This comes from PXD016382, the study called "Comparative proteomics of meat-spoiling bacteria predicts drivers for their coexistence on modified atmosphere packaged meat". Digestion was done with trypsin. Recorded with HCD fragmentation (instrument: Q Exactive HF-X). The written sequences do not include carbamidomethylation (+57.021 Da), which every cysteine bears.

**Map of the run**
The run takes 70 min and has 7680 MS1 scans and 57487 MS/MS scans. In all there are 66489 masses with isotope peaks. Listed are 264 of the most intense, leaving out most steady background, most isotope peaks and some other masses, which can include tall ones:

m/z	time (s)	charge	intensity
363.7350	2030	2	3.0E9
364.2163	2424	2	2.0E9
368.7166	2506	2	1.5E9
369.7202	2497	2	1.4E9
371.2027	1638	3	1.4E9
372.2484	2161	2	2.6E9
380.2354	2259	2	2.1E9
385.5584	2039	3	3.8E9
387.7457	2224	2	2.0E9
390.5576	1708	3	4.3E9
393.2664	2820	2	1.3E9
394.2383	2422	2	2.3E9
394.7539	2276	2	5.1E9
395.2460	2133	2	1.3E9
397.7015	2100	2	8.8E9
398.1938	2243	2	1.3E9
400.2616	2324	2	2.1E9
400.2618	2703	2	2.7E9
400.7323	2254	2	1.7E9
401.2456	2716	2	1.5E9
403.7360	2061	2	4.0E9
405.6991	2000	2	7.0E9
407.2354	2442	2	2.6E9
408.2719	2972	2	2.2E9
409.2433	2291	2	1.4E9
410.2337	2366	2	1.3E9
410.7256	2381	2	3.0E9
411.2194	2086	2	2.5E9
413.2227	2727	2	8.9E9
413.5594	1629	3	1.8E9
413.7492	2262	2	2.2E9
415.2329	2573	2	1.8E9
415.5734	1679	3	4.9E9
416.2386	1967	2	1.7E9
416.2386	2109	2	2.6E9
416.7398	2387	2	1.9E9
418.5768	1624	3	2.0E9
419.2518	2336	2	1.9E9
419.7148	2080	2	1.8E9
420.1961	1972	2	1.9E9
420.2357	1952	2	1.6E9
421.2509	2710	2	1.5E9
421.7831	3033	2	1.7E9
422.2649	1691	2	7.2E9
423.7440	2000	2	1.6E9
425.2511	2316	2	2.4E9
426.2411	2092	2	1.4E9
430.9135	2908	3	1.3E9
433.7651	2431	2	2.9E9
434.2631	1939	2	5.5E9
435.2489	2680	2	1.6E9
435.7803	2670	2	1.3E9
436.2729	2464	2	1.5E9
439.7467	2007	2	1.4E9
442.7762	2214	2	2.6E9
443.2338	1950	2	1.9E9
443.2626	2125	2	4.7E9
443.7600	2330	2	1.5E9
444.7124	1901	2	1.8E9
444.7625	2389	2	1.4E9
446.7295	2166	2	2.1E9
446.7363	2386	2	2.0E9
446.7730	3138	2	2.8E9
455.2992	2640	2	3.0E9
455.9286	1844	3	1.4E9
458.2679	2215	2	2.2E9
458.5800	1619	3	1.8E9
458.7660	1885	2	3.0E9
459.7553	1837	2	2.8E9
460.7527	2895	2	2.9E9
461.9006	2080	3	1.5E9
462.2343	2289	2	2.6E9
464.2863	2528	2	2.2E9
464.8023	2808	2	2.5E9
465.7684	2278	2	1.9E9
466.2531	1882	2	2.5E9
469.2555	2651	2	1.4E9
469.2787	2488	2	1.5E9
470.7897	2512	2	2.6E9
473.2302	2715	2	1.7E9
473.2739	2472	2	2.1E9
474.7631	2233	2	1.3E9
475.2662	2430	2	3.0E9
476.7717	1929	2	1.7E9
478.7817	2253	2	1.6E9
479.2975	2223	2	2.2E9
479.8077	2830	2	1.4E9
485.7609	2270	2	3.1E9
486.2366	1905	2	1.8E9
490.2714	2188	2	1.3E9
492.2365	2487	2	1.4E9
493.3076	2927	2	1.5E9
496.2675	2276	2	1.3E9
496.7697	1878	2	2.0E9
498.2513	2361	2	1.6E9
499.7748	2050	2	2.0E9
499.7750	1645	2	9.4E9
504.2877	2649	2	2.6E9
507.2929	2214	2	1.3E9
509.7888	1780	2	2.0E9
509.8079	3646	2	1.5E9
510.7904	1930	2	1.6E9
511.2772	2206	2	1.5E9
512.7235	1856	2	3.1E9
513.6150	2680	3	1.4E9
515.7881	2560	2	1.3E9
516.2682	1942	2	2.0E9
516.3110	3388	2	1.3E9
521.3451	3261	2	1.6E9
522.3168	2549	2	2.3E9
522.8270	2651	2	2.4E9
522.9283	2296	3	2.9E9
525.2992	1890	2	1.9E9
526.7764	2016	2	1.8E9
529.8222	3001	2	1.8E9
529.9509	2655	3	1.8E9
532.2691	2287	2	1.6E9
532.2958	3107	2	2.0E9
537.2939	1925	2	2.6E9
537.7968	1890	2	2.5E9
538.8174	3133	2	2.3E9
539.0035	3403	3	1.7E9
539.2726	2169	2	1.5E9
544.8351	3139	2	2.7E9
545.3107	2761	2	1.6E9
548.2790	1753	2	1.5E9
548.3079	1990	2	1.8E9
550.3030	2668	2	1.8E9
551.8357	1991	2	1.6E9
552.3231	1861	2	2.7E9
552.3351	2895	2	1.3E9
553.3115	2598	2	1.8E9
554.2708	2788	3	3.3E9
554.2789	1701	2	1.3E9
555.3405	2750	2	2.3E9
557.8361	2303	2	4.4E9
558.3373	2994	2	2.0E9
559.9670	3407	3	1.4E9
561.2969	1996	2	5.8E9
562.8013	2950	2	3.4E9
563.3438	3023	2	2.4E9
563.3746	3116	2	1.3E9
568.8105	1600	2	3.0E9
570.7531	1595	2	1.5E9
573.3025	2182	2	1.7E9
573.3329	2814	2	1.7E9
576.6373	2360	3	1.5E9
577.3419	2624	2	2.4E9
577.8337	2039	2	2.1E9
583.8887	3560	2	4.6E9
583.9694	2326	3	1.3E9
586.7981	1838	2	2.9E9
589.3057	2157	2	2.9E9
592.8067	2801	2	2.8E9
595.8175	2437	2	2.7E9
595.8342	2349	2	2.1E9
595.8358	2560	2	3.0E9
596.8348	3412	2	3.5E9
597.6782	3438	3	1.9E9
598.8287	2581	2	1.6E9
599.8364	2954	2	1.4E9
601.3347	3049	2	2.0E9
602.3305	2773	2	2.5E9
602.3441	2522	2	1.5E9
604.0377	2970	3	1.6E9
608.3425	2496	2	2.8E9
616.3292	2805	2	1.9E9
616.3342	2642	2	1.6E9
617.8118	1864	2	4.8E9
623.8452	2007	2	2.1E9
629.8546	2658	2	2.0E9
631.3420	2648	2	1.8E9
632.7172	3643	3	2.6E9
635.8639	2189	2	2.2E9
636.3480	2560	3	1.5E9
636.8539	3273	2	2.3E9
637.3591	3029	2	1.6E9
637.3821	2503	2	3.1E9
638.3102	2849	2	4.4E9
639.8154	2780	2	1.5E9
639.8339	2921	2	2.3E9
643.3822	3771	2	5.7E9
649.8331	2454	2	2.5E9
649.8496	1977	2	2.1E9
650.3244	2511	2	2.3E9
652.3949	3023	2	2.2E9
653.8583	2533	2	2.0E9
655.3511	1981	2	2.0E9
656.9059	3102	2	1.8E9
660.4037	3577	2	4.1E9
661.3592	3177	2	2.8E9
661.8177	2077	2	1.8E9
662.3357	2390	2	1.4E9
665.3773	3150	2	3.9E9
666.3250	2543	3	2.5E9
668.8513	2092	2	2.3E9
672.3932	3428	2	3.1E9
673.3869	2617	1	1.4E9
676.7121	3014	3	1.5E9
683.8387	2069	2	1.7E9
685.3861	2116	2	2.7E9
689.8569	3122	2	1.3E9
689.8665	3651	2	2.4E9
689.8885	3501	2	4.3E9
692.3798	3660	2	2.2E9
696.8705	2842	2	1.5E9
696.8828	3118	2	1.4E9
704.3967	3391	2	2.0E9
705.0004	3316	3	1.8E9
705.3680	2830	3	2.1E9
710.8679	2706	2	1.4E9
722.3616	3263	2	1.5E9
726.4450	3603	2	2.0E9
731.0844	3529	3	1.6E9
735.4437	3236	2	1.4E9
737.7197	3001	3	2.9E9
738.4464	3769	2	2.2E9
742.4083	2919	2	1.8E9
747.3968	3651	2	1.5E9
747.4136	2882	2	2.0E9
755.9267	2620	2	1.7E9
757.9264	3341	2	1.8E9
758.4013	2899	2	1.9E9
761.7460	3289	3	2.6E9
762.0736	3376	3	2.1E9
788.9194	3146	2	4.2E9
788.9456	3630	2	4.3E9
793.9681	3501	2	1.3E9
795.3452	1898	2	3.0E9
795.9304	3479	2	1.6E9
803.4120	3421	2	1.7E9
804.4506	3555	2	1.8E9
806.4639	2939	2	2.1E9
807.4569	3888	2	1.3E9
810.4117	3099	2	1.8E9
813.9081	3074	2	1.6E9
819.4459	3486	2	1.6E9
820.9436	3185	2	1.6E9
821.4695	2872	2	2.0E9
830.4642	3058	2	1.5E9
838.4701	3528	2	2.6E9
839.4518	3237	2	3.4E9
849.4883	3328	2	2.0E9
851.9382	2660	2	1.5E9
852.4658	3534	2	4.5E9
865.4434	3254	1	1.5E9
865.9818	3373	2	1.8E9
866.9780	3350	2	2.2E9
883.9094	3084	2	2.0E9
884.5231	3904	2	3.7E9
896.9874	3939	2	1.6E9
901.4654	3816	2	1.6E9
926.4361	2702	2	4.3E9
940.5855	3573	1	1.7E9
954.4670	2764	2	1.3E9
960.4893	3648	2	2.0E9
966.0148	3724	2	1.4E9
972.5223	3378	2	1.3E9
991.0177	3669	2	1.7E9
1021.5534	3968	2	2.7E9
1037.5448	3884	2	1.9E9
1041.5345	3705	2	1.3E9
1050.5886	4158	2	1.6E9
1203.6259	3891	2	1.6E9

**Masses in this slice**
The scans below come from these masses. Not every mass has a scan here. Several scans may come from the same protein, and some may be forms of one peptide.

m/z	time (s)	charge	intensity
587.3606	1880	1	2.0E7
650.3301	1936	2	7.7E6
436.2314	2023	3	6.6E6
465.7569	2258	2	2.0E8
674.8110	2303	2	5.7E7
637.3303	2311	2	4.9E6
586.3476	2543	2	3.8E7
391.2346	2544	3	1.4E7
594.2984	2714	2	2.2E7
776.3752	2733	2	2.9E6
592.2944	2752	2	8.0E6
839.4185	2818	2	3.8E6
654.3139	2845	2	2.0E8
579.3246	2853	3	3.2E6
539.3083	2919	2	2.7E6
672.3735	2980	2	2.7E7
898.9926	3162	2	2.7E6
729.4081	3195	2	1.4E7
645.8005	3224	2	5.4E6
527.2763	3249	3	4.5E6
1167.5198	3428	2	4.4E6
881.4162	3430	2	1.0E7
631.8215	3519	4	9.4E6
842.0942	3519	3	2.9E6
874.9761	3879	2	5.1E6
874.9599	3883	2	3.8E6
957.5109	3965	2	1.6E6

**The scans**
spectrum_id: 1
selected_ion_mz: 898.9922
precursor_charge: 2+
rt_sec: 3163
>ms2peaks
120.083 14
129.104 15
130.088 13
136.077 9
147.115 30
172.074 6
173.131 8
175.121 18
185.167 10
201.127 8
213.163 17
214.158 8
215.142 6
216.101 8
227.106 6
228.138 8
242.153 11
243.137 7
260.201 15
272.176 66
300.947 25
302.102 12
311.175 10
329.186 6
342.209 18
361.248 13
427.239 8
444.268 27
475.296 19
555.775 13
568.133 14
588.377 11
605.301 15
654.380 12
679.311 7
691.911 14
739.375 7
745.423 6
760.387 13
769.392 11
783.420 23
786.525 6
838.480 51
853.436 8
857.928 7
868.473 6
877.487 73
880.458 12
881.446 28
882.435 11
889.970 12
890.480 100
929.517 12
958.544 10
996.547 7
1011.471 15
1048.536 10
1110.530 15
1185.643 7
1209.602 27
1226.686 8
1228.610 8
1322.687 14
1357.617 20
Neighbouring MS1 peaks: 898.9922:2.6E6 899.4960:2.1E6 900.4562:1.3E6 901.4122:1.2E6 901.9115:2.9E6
Top candidate: (carb)-GAQDRPVEDVVINTIK
Certainty: favoured, 80%
Other contenders: something else, outside chance, 20%
From: Peptidyl-prolyl cis-trans isomerase (BTBSAS_220004, A0A1D2LSK3), if the peptide is right
What each peak is:
y1	147.115
y2	260.201
y3	361.248
y4	475.296
y5	588.377
y7	786.525
y12(2+)	691.911
b2	172.074
b9	1011.471
b10	1110.530
b10(2+)	555.775
b11	1209.602
b11(2+)	605.301
b12	1322.687
b14(2+)	769.392
y1-H2O	129.104
y1-NH3	130.088
b14-H2O(2+)	760.387
precursor-NH3(2+)	890.480
internal INT-H2O	311.175
internal INT	329.186

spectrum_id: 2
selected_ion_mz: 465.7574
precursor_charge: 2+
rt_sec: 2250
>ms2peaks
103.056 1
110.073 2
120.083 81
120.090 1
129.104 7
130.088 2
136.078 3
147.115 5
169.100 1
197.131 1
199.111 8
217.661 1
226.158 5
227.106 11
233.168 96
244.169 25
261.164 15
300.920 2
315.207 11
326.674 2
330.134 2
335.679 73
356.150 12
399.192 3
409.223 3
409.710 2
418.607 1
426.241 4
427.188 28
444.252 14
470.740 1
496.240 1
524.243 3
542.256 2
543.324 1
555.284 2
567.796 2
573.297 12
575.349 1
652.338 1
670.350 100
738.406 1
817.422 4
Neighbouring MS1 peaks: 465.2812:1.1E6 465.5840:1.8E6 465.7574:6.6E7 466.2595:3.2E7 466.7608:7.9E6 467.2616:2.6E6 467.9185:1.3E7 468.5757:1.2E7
Top candidate: LFPEEAPK
Certainty: secure, 99%
From: Peptidyl-prolyl cis-trans isomerase (BTBSAS_220004, A0A1D2LSK3)
What each peak is:
y1	147.115
y2	244.169
y3	315.207
y4	444.252
y5	573.297
y6	670.350
y6(2+)	335.679
y7	817.422
b2	261.164
y1-H2O	129.104
y1-NH3	130.088
y2-H2O	226.158
y4-H2O	426.241
y5-H2O	555.284
y6-H2O	652.338
y6-H2O(2+)	326.674
a2	233.168
internal AP	169.100
internal PE-CO	199.111
internal PE	227.106
internal EEA	330.134
internal PEE	356.150
internal PEEA	427.188
internal PEEAP	524.243
immonium F	120.083

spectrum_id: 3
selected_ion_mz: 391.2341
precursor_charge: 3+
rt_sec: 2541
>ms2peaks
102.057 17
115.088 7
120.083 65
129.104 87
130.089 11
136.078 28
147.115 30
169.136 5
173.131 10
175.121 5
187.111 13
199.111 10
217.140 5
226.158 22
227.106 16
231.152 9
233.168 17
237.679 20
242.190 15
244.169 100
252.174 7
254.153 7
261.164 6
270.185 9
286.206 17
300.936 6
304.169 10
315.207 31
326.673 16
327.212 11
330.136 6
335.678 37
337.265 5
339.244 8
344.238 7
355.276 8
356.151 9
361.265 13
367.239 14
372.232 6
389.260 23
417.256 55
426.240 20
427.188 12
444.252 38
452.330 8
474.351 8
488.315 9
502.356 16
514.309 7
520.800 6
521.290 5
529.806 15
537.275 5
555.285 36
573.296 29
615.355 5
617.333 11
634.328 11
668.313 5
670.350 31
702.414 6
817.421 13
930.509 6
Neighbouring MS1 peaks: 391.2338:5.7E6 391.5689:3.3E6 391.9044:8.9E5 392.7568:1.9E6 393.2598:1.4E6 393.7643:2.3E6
Against scan 2, the neutral mass is about 241.18 Da heavier. Recurring here: scan 2's y1, y2, y3, y4, y5, y6, y6(2+) and y7.
Top candidate: IKLFPEEAPK
Certainty: secure, 99%
From: Peptidyl-prolyl cis-trans isomerase (BTBSAS_220004, A0A1D2LSK3)
What each peak is:
y1	147.115
y2	244.169
y3	315.207
y4	444.252
y5	573.296
y6	670.350
y6(2+)	335.678
y7	817.421
y8	930.509
y9(2+)	529.806
b2	242.190
b3	355.276
y1-H2O	129.104
y1-NH3	130.089
y2-H2O	226.158
y4-H2O	426.240
y5-H2O	555.285
y6-H2O(2+)	326.673
y9-H2O(2+)	520.800
y9-NH3(2+)	521.290
b3-H2O	337.265
b3-H2O(2+)	169.136
internal PE-CO	199.111
internal PE	227.106
internal LF-CO	233.168
internal LF	261.164
internal EEA	330.136
internal PEE	356.151
internal KLF	389.260
internal PEEA	427.188
immonium E	102.057
immonium F	120.083

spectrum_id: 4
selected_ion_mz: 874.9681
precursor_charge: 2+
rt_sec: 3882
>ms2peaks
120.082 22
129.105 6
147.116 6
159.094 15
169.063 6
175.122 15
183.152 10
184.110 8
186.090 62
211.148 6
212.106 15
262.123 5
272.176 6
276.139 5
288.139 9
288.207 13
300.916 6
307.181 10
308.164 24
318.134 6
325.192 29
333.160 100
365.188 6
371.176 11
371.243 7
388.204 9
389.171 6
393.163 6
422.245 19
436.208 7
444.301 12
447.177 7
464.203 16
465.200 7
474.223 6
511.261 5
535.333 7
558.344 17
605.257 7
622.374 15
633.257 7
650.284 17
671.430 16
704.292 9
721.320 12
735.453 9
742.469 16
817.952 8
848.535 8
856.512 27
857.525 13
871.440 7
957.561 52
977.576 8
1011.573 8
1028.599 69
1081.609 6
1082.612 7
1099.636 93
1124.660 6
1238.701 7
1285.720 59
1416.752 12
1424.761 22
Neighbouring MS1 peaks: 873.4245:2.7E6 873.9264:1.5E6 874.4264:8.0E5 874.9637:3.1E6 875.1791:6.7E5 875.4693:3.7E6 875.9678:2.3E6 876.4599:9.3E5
Top candidate: NPIGENFELLSIFQK
Certainty: probable, 90%
From: GHKL domain-containing protein (CNY62_09155, A0A1D2LXI3)
What each peak is:
y1	147.116
y3	422.245
y4	535.333
y5	622.374
y6	735.453
y7	848.535
y8	977.576
y9	1124.660
y10	1238.701
y12	1424.761
y14(2+)	817.952
b2	212.106
b3	325.192
b5	511.261
y1-H2O	129.105
b3-H2O	307.181
b3-NH3	308.164
b4-NH3	365.188
a2	184.110
immonium F	120.082
Apparently also in the isolation window: ANFMWAATNALNGVLR (2+), giving y1 175.122, b2 186.090, y2 288.207, b3 333.160, y4 444.301, b4 464.203, y5 558.344, b5 650.284, y6 671.430, b6 721.320, y7 742.469, y8 856.512, y9 957.561, y10 1028.599, y11 1099.636, y12 1285.720, y13 1416.752

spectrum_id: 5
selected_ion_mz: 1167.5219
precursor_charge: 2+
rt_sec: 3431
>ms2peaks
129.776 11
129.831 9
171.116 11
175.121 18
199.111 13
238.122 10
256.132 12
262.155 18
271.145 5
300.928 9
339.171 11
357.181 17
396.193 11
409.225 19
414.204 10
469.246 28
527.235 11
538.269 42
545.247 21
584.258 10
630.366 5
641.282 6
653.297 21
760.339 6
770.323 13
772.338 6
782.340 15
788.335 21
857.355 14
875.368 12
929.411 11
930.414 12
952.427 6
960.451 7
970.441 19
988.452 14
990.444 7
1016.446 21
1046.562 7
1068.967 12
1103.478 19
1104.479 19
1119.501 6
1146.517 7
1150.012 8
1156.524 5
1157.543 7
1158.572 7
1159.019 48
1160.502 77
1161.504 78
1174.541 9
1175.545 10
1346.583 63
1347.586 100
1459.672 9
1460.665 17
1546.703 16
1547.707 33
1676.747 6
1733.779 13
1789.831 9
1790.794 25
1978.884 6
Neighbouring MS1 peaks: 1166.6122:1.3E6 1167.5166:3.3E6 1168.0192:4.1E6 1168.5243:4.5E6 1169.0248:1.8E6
Top candidate: PTGTGMGGESIWGSSFEDEFSR
Certainty: secure, 99%
From: Peptidyl-prolyl cis-trans isomerase (BTBSAS_220004, A0A1D2LSK3)
What each peak is:
y1	175.121
y2	262.155
y3	409.225
y4	538.269
y5	653.297
y6	782.340
y7	929.411
y8	1016.446
y9	1103.478
y10	1160.502
y11	1346.583
y12	1459.672
y13	1546.703
b2	199.111
b3	256.132
b4	357.181
b5	414.204
b6	545.247
b9	788.335
b10	875.368
b11	988.452
b12	1174.541
b3-H2O	238.122
b4-H2O	339.171
b5-H2O	396.193
b6-H2O	527.235
b7-H2O	584.258
b8-H2O	641.282
b9-H2O	770.323
b10-H2O	857.355
b11-H2O	970.441
b12-H2O	1156.524
a2	171.116
a9	760.339
y7 13C	930.414
y9 13C	1104.479
y10 13C	1161.504
b12 13C	1175.545
y11 13C	1347.586

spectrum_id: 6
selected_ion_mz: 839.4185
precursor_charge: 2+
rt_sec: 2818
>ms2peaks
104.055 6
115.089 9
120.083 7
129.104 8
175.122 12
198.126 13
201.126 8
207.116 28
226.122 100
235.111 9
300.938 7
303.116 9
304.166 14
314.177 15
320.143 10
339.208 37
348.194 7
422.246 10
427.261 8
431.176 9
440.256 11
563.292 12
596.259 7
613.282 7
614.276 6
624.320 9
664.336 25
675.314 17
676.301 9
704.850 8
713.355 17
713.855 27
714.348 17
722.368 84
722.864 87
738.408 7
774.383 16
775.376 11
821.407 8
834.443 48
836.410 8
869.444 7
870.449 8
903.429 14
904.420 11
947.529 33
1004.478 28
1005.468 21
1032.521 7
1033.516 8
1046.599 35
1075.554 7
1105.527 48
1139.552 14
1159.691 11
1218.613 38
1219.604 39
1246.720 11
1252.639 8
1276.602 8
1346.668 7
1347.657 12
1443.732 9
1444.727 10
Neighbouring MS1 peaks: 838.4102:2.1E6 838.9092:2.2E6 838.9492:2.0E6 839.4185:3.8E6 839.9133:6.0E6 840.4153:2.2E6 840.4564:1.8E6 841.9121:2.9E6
Top candidate: SFPQLTTEVQENER
Certainty: secure, 99%
From: Peptidyl-prolyl cis-trans isomerase (BTBSAS_220004, A0A1D2LSK3)
What each peak is:
y1	175.122
y2	304.166
y5	675.314
y6	774.383
y7	903.429
y8	1004.478
y9	1105.527
y10	1218.613
y11	1346.668
y12	1443.732
y12(2+)	722.368
b2	235.111
y12-NH3(2+)	713.855
a2	207.116
internal PQL	339.208
internal PQLT	440.256
immonium F	120.083
y12(2+) 13C	722.864
y12 13C	1444.727

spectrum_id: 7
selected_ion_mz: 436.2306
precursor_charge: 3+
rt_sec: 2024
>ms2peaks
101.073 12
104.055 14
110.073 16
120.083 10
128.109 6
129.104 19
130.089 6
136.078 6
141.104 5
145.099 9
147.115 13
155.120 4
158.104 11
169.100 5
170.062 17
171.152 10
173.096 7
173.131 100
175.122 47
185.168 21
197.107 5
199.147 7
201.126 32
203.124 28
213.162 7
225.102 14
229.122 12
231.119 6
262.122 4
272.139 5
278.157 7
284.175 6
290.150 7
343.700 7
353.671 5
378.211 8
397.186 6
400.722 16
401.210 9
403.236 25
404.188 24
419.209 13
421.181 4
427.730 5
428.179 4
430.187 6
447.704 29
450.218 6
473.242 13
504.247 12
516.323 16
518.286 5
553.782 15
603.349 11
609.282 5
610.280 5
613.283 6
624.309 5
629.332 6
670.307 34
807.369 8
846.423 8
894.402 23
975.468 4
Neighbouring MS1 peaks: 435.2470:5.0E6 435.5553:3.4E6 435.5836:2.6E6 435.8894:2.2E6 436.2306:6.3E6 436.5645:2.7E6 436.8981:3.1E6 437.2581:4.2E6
Top candidate: TVVISHGYMGSR
Certainty: secure, 99%
From: Alpha/beta hydrolase (CNY62_04730, A0A1D2LPD7)
What each peak is:
y1	175.122
y4	450.218
y5	613.283
y6	670.307
y7	807.369
y7(2+)	404.188
y8	894.402
y8(2+)	447.704
y9(2+)	504.247
y10(2+)	553.782
b2	201.126
a2	173.131
internal VV-CO	171.152
internal VI-CO	185.168
internal SH-CO	197.107
internal VV	199.147
internal VI	213.162
internal SH	225.102
immonium M	104.055
immonium H	110.073
immonium Y	136.078

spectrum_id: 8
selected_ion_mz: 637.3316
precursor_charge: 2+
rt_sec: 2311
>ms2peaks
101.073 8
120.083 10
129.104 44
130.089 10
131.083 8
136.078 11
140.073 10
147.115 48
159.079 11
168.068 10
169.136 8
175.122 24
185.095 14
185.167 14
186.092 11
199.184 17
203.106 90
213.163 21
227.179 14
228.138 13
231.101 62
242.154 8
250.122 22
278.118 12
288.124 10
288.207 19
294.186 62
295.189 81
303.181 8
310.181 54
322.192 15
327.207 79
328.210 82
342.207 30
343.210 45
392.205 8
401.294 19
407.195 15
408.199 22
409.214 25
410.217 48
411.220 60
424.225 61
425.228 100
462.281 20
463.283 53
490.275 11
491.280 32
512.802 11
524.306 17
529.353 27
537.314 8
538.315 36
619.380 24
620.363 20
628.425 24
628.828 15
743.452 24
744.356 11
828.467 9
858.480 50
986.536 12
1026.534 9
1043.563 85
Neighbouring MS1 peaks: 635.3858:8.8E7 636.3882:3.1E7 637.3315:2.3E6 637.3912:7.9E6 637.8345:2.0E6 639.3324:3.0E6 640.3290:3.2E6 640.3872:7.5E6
Top candidate: unknown

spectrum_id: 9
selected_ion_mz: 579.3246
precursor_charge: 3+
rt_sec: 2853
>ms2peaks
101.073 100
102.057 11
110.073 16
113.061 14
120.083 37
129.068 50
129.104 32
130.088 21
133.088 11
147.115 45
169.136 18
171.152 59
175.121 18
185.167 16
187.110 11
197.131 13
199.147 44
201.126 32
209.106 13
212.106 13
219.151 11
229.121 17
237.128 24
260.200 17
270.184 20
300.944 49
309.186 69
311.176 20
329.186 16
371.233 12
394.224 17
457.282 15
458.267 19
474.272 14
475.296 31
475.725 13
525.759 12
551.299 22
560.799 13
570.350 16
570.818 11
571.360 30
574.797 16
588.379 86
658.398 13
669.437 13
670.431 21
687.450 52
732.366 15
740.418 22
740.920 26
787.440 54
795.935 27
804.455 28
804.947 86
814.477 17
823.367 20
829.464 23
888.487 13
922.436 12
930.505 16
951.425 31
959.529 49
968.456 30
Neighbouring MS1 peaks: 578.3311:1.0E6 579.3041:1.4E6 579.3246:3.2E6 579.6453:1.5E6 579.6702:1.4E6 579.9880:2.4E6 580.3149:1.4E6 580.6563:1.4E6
Top candidate: GAQDRPVED(-h2o)VVINTIK
Certainty: outside chance, 30%
Other contenders: GAQD(-h2o)RPVEDVVINTIK, outside chance, 30%; GAQDRPVE(-h2o)DVVINTIK, outside chance, 15%; something else, outside chance, 25%
The fragments leave the site open.
From: Peptidyl-prolyl cis-trans isomerase (BTBSAS_220004, A0A1D2LSK3), if the peptide is right
What each peak is (first sequence):
y1	147.115
y2	260.200
y4	475.296
y5	588.379
y6	687.450
y13(2+)	740.418
y14(2+)	804.455
b2	129.068
b9(2+)	475.725
b11(2+)	574.797
y1-H2O	129.104
y1-NH3	130.088
y4-H2O	457.282
y4-NH3	458.267
y5-NH3	571.360
y6-H2O	669.437
y6-NH3	670.431
y14-NH3(2+)	795.935
a2	101.073
internal INT-H2O	311.176
internal INT	329.186
immonium E	102.057
y13(2+) 13C	740.920

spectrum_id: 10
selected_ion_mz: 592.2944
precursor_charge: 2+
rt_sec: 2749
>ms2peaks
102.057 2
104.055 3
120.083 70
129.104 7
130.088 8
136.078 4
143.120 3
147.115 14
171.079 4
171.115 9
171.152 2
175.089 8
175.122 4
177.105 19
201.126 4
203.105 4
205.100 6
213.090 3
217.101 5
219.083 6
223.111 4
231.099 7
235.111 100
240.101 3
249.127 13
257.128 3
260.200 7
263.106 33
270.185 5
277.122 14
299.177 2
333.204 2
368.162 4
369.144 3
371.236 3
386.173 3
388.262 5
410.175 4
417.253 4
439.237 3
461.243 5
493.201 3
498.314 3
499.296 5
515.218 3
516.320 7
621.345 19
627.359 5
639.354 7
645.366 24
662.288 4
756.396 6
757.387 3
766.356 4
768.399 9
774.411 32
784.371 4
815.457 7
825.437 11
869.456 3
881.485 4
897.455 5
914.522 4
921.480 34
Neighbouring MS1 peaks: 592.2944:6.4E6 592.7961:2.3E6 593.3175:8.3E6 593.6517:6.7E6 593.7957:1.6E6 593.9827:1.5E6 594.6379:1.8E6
Top candidate: DFFEEQQIK
Certainty: secure, 99%
From: DeoR/GlpR transcriptional regulator (iolR, A0A1D2KT05)
What each peak is:
y1	147.115
y2	260.200
y3	388.262
y4	516.320
y5	645.366
y6	774.411
y7	921.480
y7(2+)	461.243
b2	263.106
b3	410.175
y1-H2O	129.104
y1-NH3	130.088
y3-NH3	371.236
y4-NH3	499.296
y5-H2O	627.359
y6-H2O	756.396
y6-NH3	757.387
a2	235.111
internal FE-CO	249.127
internal QQ	257.128
internal FE	277.122
internal EQQ-H2O	368.162
internal EQQ	386.173
internal EEQQ	515.218
immonium E	102.057
immonium F	120.083

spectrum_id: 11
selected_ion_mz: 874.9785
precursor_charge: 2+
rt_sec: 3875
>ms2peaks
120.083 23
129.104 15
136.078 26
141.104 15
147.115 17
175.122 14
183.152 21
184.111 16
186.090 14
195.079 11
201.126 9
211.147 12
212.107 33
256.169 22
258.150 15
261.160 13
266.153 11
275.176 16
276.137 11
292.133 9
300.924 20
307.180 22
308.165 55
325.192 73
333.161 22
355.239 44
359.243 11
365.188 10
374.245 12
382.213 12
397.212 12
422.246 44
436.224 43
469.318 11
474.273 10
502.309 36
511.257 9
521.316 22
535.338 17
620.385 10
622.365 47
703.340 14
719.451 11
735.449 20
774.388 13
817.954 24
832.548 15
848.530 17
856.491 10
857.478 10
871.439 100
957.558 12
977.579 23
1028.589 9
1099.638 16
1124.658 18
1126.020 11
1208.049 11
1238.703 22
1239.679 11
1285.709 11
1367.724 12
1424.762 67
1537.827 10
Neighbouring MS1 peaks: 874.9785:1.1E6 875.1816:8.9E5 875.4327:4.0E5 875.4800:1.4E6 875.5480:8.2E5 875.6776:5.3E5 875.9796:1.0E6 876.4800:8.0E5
The same precursor as scan 4 and at about the same time. Shared peaks include scan 4's y5, y6, y7, y8, y9, y10, y12 and y14(2+).
Top candidate: NPIGENFELLSIFQK
Certainty: secure, 99%
From: GHKL domain-containing protein (CNY62_09155, A0A1D2LXI3)
What each peak is:
y1	147.115
y2	275.176
y3	422.246
y4	535.338
y5	622.365
y6	735.449
y7	848.530
y8	977.579
y9	1124.658
y10	1238.703
y11	1367.724
y12	1424.762
y14(2+)	817.954
b2	212.107
b3	325.192
b4	382.213
b5	511.257
y1-H2O	129.104
y2-NH3	258.150
b2-NH3	195.079
b3-H2O	307.180
b3-NH3	308.165
b4-NH3	365.188
a2	184.111
internal PI-CO	183.152
internal LS	201.126
internal PI	211.147
internal FQ	276.137
internal PIGE	397.212
immonium F	120.083

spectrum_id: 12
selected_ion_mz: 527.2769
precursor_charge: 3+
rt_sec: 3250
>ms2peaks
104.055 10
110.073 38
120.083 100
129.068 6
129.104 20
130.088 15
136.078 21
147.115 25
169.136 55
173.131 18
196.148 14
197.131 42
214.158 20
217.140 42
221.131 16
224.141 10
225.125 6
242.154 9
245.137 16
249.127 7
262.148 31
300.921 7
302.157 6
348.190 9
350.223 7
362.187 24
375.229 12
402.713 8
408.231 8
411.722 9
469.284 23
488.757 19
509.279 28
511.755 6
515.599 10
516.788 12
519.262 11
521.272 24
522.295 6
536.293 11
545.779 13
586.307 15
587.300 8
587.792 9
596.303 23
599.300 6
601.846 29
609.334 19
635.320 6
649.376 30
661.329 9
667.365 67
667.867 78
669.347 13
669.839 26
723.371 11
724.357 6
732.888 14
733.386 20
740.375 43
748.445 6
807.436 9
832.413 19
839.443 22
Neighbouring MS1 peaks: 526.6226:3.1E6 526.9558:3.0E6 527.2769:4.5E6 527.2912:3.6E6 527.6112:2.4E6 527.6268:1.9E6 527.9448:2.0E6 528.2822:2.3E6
Top candidate: QLFTNHVMSFLDK
Certainty: secure, 99%
From: Alpha/beta hydrolase (CNY62_04730, A0A1D2LPD7)
What each peak is:
y1	147.115
y3	375.229
y4	522.295
y5	609.334
y6	740.375
y7	839.443
y8(2+)	488.757
y9(2+)	545.779
y10(2+)	596.303
y11(2+)	669.839
b2	242.154
y1-H2O	129.104
y1-NH3	130.088
y10-H2O(2+)	587.300
y10-NH3(2+)	587.792
y11-NH3(2+)	661.329
b2-H2O	224.141
b2-NH3	225.125
b5-H2O	586.307
b6-H2O	723.371
b6-NH3	724.357
b6-H2O(2+)	362.187
b7-H2O(2+)	411.722
a2	214.158
precursor-H2O(3+)	521.272
internal FT-CO	221.131
internal FT	249.127
immonium M	104.055
immonium H	110.073
immonium F	120.083

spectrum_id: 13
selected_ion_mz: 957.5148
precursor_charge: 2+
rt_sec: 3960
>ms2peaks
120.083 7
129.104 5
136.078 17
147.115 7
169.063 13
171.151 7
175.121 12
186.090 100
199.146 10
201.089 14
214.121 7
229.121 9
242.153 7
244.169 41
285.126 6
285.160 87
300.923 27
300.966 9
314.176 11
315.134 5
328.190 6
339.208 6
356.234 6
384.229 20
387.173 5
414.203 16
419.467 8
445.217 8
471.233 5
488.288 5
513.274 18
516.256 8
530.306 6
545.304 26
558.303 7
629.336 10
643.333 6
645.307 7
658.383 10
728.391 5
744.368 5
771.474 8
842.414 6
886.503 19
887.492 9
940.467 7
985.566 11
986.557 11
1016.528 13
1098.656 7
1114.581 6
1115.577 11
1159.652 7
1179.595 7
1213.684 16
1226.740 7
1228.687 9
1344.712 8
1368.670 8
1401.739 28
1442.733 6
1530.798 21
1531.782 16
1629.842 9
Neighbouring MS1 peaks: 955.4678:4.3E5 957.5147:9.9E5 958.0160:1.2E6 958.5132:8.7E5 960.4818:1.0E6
Top candidate: GQVVEGMDLVDLISDVPK
Certainty: secure, 99%
From: Peptidyl-prolyl cis-trans isomerase (BTBSAS_220004, A0A1D2LSK3)
What each peak is:
y1	147.115
y2	244.169
y5	545.304
y6	658.383
y7	771.474
y8	886.503
y9	985.566
y10	1098.656
y11	1213.684
y12	1344.712
y13	1401.739
y14	1530.798
b2	186.090
b3	285.160
b4	384.229
b5	513.274
y1-H2O	129.104
b2-NH3	169.063
a4	356.234
internal VV-CO	171.151
internal VV	199.146
internal VE	229.121
internal VVE	328.190

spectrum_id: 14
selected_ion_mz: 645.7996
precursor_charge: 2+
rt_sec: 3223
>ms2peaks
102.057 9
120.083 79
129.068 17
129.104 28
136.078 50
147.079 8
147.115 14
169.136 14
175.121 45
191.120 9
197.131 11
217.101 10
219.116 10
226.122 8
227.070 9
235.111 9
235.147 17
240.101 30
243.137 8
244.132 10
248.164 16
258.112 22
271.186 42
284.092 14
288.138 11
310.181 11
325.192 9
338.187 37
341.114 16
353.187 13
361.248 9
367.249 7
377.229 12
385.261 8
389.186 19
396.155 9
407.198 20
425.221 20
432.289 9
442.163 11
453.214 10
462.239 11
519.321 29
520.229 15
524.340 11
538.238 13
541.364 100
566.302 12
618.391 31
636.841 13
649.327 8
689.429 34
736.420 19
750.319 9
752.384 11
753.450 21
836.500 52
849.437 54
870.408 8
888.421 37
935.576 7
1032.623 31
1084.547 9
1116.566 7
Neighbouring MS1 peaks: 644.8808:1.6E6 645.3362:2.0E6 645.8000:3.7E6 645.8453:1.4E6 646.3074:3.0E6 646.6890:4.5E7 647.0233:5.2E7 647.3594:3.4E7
Top candidate: EN(-nh3)GGTPWLDYR
Certainty: favoured, 70%
Other contenders: something else, outside chance, 30%
From: Peptidyl-prolyl cis-trans isomerase (BTBSAS_220004, A0A1D2LSK3), if the peptide is right
What each peak is:
y1	175.121
y2	338.187
y3	453.214
y4	566.302
y5	752.384
y6	849.437
y6(2+)	425.221
b2	227.070
b3	284.092
b4	341.114
b5	442.163
a1	102.057
immonium Y	136.078

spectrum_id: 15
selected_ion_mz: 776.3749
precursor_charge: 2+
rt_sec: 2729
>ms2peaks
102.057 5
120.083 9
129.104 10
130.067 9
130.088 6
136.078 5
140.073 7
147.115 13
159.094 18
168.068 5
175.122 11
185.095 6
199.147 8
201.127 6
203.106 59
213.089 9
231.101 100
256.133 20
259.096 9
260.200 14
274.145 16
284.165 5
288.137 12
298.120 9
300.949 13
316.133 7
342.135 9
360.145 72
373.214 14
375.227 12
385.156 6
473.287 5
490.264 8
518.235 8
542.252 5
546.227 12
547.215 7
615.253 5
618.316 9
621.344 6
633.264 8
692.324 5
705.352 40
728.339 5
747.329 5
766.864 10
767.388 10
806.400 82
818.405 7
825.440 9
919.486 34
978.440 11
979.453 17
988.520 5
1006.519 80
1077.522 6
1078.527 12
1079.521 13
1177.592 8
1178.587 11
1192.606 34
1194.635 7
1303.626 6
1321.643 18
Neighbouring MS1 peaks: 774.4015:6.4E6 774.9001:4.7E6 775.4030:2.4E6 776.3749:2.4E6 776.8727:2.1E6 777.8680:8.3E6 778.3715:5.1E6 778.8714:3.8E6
Top candidate: TEEWSITSQDDLK
Certainty: secure, 99%
From: Alpha/beta hydrolase (CNY62_04730, A0A1D2LPD7)
What each peak is:
y1	147.115
y2	260.200
y3	375.227
y5	618.316
y6	705.352
y7	806.400
y8	919.486
y9	1006.519
y10	1192.606
y11	1321.643
b2	231.101
b3	360.145
b4	546.227
b5	633.264
y1-H2O	129.104
y1-NH3	130.088
y11-H2O	1303.626
b2-H2O	213.089
b3-H2O	342.135
b5-H2O	615.253
b6-H2O	728.339
a2	203.106
a4	518.235
internal SI	201.127
internal EE	259.096
internal EW-CO	288.137
internal EW-H2O	298.120
internal EW	316.133
immonium E	102.057
immonium W	159.094

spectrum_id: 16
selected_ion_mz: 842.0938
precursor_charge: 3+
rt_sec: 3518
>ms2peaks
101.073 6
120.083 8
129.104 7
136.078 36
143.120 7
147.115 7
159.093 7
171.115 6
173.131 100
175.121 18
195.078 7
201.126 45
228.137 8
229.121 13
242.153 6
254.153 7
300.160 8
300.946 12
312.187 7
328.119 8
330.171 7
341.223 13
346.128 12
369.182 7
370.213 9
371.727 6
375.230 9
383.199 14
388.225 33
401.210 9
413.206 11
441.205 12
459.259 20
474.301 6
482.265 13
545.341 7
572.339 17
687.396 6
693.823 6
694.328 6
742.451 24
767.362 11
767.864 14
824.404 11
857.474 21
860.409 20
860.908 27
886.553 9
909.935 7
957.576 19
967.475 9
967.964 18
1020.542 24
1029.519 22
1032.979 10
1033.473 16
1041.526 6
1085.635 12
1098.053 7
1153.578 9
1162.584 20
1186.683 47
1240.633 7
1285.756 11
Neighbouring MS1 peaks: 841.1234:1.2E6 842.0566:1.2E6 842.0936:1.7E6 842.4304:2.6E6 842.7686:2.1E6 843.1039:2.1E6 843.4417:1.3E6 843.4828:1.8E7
Top candidate: TVENFLTHVENGYYDGLIFHR
Certainty: secure, 99%
From: Peptidyl-prolyl cis-trans isomerase (BTBSAS_220004, A0A1D2LSK3)
What each peak is:
y1	175.121
y4	572.339
y6	742.451
y6(2+)	371.727
y7	857.474
y8	1020.542
y10	1240.633
y18(2+)	1098.053
y19(2+)	1162.584
b2	201.126
b3	330.171
b10-NH3	1153.578
b17-H2O(2+)	967.964
a2	173.131
immonium F	120.083
immonium Y	136.078

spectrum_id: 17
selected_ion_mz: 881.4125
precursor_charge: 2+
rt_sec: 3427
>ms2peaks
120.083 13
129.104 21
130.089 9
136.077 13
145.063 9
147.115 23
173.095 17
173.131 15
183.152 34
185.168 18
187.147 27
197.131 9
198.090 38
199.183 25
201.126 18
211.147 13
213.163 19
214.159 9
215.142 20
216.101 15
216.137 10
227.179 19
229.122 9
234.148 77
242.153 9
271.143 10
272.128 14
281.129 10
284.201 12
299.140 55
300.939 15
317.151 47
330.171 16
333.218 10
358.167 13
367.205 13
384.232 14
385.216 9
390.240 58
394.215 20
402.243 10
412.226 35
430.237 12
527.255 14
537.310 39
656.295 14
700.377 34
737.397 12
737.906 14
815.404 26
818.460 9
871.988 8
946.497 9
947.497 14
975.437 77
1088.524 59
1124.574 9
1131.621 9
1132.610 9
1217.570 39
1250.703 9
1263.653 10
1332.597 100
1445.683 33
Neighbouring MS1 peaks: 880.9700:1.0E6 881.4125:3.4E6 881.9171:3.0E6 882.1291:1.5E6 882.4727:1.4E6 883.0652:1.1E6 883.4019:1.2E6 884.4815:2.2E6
Top candidate: GSATLDELCDYFGVSK
Certainty: probable, 90%
From: DeoR/GlpR transcriptional regulator (iolR, A0A1D2KT05)
What each peak is:
y1	147.115
y2	234.148
y3	333.218
y4	390.240
y5	537.310
y6	700.377
y7	815.404
y8	975.437
y9	1088.524
y10	1217.570
y11	1332.597
y12	1445.683
b2	145.063
b3	216.101
b4	317.151
b5	430.237
y1-H2O	129.104
y1-NH3	130.089
y2-H2O	216.137
b3-H2O	198.090
b4-H2O	299.140
b5-H2O	412.226
b6-H2O	527.255
b7-H2O	656.295
a5	402.243
internal AT	173.095
internal TL-CO	187.147
internal TL-H2O	197.131
internal LD-CO	201.126
internal TL	215.142
internal LD	229.122
internal TLD	330.171
internal LDE	358.167
immonium F	120.083
immonium Y	136.077

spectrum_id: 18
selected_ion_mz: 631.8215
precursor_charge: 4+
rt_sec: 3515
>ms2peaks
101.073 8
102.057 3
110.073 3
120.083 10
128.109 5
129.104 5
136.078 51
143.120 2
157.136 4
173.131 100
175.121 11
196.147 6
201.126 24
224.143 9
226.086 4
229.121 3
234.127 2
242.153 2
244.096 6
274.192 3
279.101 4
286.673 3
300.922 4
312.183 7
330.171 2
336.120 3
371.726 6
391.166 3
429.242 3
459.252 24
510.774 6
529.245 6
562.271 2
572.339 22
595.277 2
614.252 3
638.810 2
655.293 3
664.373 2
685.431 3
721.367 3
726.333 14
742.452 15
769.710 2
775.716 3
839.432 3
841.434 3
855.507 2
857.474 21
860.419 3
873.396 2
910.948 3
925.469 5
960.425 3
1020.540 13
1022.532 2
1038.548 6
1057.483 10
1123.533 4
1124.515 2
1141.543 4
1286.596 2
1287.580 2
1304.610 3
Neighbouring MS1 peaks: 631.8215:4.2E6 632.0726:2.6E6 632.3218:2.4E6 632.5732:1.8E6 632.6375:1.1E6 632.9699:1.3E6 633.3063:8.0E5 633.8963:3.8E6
Same neutral mass as scan 16, at another charge and at about the same time. The peaks in common include that scan's b2, b3, y1, y4, y6, y6(2+), y7 and y8.
Top candidate: TVENFLTHVENGYYDGLIFHR
Certainty: secure, 99%
From: Peptidyl-prolyl cis-trans isomerase (BTBSAS_220004, A0A1D2LSK3)
What each peak is:
y1	175.121
y2	312.183
y3	459.252
y4	572.339
y4(2+)	286.673
y6	742.452
y6(2+)	371.726
y7	857.474
y7(2+)	429.242
y8	1020.540
y8(2+)	510.774
y15(2+)	910.948
b2	201.126
b3	330.171
a2	173.131
internal EN-H2O	226.086
internal VE	229.121
internal EN	244.096
internal YD	279.101
internal ENF	391.166
immonium E	102.057
immonium H	110.073
immonium F	120.083
immonium Y	136.078

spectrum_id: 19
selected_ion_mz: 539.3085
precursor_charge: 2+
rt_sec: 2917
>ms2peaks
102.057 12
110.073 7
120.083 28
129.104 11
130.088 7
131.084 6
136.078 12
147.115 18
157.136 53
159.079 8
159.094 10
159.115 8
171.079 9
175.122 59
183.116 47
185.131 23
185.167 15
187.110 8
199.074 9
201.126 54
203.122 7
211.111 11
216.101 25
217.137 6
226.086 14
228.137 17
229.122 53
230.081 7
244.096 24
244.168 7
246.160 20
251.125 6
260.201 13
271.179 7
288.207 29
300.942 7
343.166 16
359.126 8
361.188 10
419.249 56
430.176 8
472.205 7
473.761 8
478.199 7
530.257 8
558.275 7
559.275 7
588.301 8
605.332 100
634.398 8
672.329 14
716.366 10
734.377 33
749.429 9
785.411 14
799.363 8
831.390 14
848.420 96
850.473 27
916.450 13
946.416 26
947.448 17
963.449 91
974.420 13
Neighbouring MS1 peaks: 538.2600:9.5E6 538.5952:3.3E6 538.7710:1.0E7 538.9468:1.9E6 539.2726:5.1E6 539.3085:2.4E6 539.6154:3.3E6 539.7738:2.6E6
Top candidate: LNTDNFILK
Certainty: probable, 90%
From: GHKL domain-containing protein (CNY62_09155, A0A1D2LXI3)
What each peak is:
y1	147.115
y2	260.201
y5	634.398
y6	749.429
y7	850.473
b2	228.137
y1-H2O	129.104
y1-NH3	130.088
y8-H2O(2+)	473.761
b2-NH3	211.111
immonium F	120.083
Apparently also in the isolation window: LDNEWMIR (2+), giving y1 175.122, b2 229.122, y2 288.207, b3 343.166, y3 419.249, y4 605.332, y5 734.377, y6 848.420, y7 963.449

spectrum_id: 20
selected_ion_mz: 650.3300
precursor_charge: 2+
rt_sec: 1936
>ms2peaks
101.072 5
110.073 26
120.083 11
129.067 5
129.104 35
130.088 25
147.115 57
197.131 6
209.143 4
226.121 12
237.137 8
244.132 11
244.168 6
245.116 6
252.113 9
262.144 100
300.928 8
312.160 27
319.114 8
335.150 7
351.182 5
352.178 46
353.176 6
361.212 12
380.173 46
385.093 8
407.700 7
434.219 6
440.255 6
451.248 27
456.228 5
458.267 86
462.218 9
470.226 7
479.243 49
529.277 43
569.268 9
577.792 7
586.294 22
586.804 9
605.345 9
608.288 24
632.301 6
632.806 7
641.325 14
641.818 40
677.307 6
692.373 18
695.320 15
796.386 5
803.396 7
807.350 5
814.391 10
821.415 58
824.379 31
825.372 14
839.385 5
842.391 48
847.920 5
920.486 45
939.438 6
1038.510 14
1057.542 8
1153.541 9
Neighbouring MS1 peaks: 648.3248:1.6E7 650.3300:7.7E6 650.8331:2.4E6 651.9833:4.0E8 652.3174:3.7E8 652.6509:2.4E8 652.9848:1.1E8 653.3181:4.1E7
Top candidate: GANHVESFPVDK
Certainty: secure, 99%
From: Alpha/beta hydrolase (CNY62_04730, A0A1D2LPD7)
What each peak is:
y1	147.115
y2	262.144
y3	361.212
y4	458.267
y6	692.373
y7	821.415
y8	920.486
y9	1057.542
y9(2+)	529.277
y10(2+)	586.294
b2	129.067
b4	380.173
b5	479.243
b6	608.288
b7	695.320
b8	842.391
b9	939.438
b9(2+)	470.226
b10	1038.510
b11	1153.541
y1-H2O	129.104
y1-NH3	130.088
y2-H2O	244.132
y2-NH3	245.116
y4-H2O	440.255
b5-NH3	462.218
b7-H2O	677.307
b8-H2O	824.379
b8-NH3	825.372
a2	101.072
a4	352.178
a5	451.248
a8	814.391
precursor-H2O(2+)	641.325
precursor-NH3(2+)	641.818
internal PV	197.131
internal HV-CO	209.143
internal HV	237.137
internal NH	252.113
internal PVD	312.160
internal NHV	351.182
immonium H	110.073
immonium F	120.083

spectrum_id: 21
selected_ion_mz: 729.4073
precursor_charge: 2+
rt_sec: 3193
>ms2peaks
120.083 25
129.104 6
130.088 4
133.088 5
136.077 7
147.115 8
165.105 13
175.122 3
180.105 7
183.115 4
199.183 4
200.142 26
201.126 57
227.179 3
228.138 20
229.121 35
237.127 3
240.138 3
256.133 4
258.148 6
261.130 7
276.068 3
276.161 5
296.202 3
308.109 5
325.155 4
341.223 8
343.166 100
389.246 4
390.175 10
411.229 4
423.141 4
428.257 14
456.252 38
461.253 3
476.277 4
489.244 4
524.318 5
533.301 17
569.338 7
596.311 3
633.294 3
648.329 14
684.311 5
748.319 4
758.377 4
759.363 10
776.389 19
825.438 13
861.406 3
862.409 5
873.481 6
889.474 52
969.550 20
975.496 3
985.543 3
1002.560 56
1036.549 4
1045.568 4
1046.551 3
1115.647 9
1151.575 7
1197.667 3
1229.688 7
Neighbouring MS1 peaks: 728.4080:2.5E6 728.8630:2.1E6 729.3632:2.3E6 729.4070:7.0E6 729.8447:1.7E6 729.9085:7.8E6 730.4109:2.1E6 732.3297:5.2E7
Top candidate: DINIILQDGSIEK
Certainty: secure, 99%
From: DeoR/GlpR transcriptional regulator (iolR, A0A1D2KT05)
What each peak is:
y1	147.115
y2	276.161
y3	389.246
y4	476.277
y5	533.301
y6	648.329
y7	776.389
y8	889.474
y9	1002.560
y10	1115.647
y11	1229.688
b2	229.121
b3	343.166
b4	456.252
b5	569.338
y1-H2O	129.104
y1-NH3	130.088
y2-H2O	258.148
y7-H2O	758.377
y7-NH3	759.363
b3-H2O	325.155
a2	201.126
a4	428.257
internal II-CO	199.183
internal IN-CO	200.142
internal II	227.179
internal IN	228.138
internal INI	341.223
Apparently also in the isolation window: FCDYSYYSILK (2+), giving b2 308.109, b3 423.141, y7 873.481, y8 1036.549, y9 1151.575

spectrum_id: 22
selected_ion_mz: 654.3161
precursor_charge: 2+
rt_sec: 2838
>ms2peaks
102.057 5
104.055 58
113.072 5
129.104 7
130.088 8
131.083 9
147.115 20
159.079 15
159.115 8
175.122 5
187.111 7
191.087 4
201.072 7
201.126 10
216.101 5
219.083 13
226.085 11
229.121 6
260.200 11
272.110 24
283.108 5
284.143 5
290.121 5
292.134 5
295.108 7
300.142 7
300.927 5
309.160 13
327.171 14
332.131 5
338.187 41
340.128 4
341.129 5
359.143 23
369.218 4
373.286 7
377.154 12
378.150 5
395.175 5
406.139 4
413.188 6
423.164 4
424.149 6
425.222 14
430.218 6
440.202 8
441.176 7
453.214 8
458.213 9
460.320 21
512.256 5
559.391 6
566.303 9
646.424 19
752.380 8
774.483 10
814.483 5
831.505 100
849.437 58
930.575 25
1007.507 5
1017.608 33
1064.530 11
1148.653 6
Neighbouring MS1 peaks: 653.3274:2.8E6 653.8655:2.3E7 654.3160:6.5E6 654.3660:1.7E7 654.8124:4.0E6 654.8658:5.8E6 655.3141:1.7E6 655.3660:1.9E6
Top candidate: ENGGTPWLDYR
Certainty: secure, 99%
From: Peptidyl-prolyl cis-trans isomerase (BTBSAS_220004, A0A1D2LSK3)
What each peak is:
y1	175.122
y2	338.187
y3	453.214
y4	566.303
y5	752.380
y6	849.437
y6(2+)	425.222
y8	1007.507
y9	1064.530
b2-H2O	226.085
b3-H2O	283.108
b4-H2O	340.128
b5-H2O	441.176
a1	102.057
a2	216.101
internal PWLD	512.256
Apparently also in the isolation window: GTMSVGQSVSLIK (2+), giving y1 147.115, b2 159.079, y2 260.200, b3 290.121, y3 373.286, b4 377.154, y4 460.320, y5 559.391, y6 646.424, y7 774.483, y8 831.505, y9 930.575, y10 1017.608, y11 1148.653

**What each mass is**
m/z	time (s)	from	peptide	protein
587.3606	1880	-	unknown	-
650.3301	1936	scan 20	GANHVESFPVDK	Alpha/beta hydrolase (A0A1D2LPD7)
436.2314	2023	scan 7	TVVISHGYMGSR	Alpha/beta hydrolase (A0A1D2LPD7)
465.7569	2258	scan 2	LFPEEAPK	Peptidyl-prolyl cis-trans isomerase (A0A1D2LSK3)
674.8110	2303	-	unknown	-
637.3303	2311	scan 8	unknown	-
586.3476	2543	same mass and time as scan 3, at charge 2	IKLFPEEAPK	Peptidyl-prolyl cis-trans isomerase (A0A1D2LSK3)
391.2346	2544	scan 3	IKLFPEEAPK	Peptidyl-prolyl cis-trans isomerase (A0A1D2LSK3)
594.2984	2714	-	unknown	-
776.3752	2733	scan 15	TEEWSITSQDDLK	Alpha/beta hydrolase (A0A1D2LPD7)
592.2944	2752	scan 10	DFFEEQQIK	iolR
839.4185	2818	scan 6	SFPQLTTEVQENER	Peptidyl-prolyl cis-trans isomerase (A0A1D2LSK3)
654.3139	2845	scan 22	ENGGTPWLDYR	Peptidyl-prolyl cis-trans isomerase (A0A1D2LSK3)
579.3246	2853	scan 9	GAQDRPVED(-h2o)VVINTIK (only a guess)	Peptidyl-prolyl cis-trans isomerase (A0A1D2LSK3), if the peptide is right
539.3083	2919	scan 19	LNTDNFILK	GHKL domain-containing protein (A0A1D2LXI3)
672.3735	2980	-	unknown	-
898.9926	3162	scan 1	(carb)-GAQDRPVEDVVINTIK (uncertain)	Peptidyl-prolyl cis-trans isomerase (A0A1D2LSK3), if the peptide is right
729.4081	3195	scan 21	DINIILQDGSIEK	iolR
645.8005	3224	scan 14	EN(-nh3)GGTPWLDYR (uncertain)	Peptidyl-prolyl cis-trans isomerase (A0A1D2LSK3), if the peptide is right
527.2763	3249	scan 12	QLFTNHVMSFLDK	Alpha/beta hydrolase (A0A1D2LPD7)
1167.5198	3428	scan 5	PTGTGMGGESIWGSSFEDEFSR	Peptidyl-prolyl cis-trans isomerase (A0A1D2LSK3)
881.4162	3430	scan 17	GSATLDELCDYFGVSK	iolR
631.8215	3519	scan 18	TVENFLTHVENGYYDGLIFHR	Peptidyl-prolyl cis-trans isomerase (A0A1D2LSK3)
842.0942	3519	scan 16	TVENFLTHVENGYYDGLIFHR	Peptidyl-prolyl cis-trans isomerase (A0A1D2LSK3)
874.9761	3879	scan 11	NPIGENFELLSIFQK	GHKL domain-containing protein (A0A1D2LXI3)
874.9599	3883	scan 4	NPIGENFELLSIFQK	GHKL domain-containing protein (A0A1D2LXI3)
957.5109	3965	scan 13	GQVVEGMDLVDLISDVPK	Peptidyl-prolyl cis-trans isomerase (A0A1D2LSK3)

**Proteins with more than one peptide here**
- Scans 2, 3, 5, 6, 13, 16, 18 and 22: 7 peptides of Peptidyl-prolyl cis-trans isomerase (BTBSAS_220004, A0A1D2LSK3). These scans cover residues 2-15, 28-58, 70-91, 145-155 and 160-177 of its 196 residues. Scans 1, 9 and 14 may belong here too.
- Scans 4, 11 and 19: 2 peptides of GHKL domain-containing protein (CNY62_09155, A0A1D2LXI3). These scans cover residues 207-215 and 362-376 of its 421 residues.
- Scans 7, 12, 15 and 20: 4 peptides of Alpha/beta hydrolase (CNY62_04730, A0A1D2LPD7). These scans cover residues 65-77, 92-103 and 284-308 of its 311 residues.
- Scans 10, 17 and 21: 3 peptides of DeoR/GlpR transcriptional regulator (iolR, A0A1D2KT05). These scans cover residues 17-32, 38-50 and 239-247 of its 252 residues.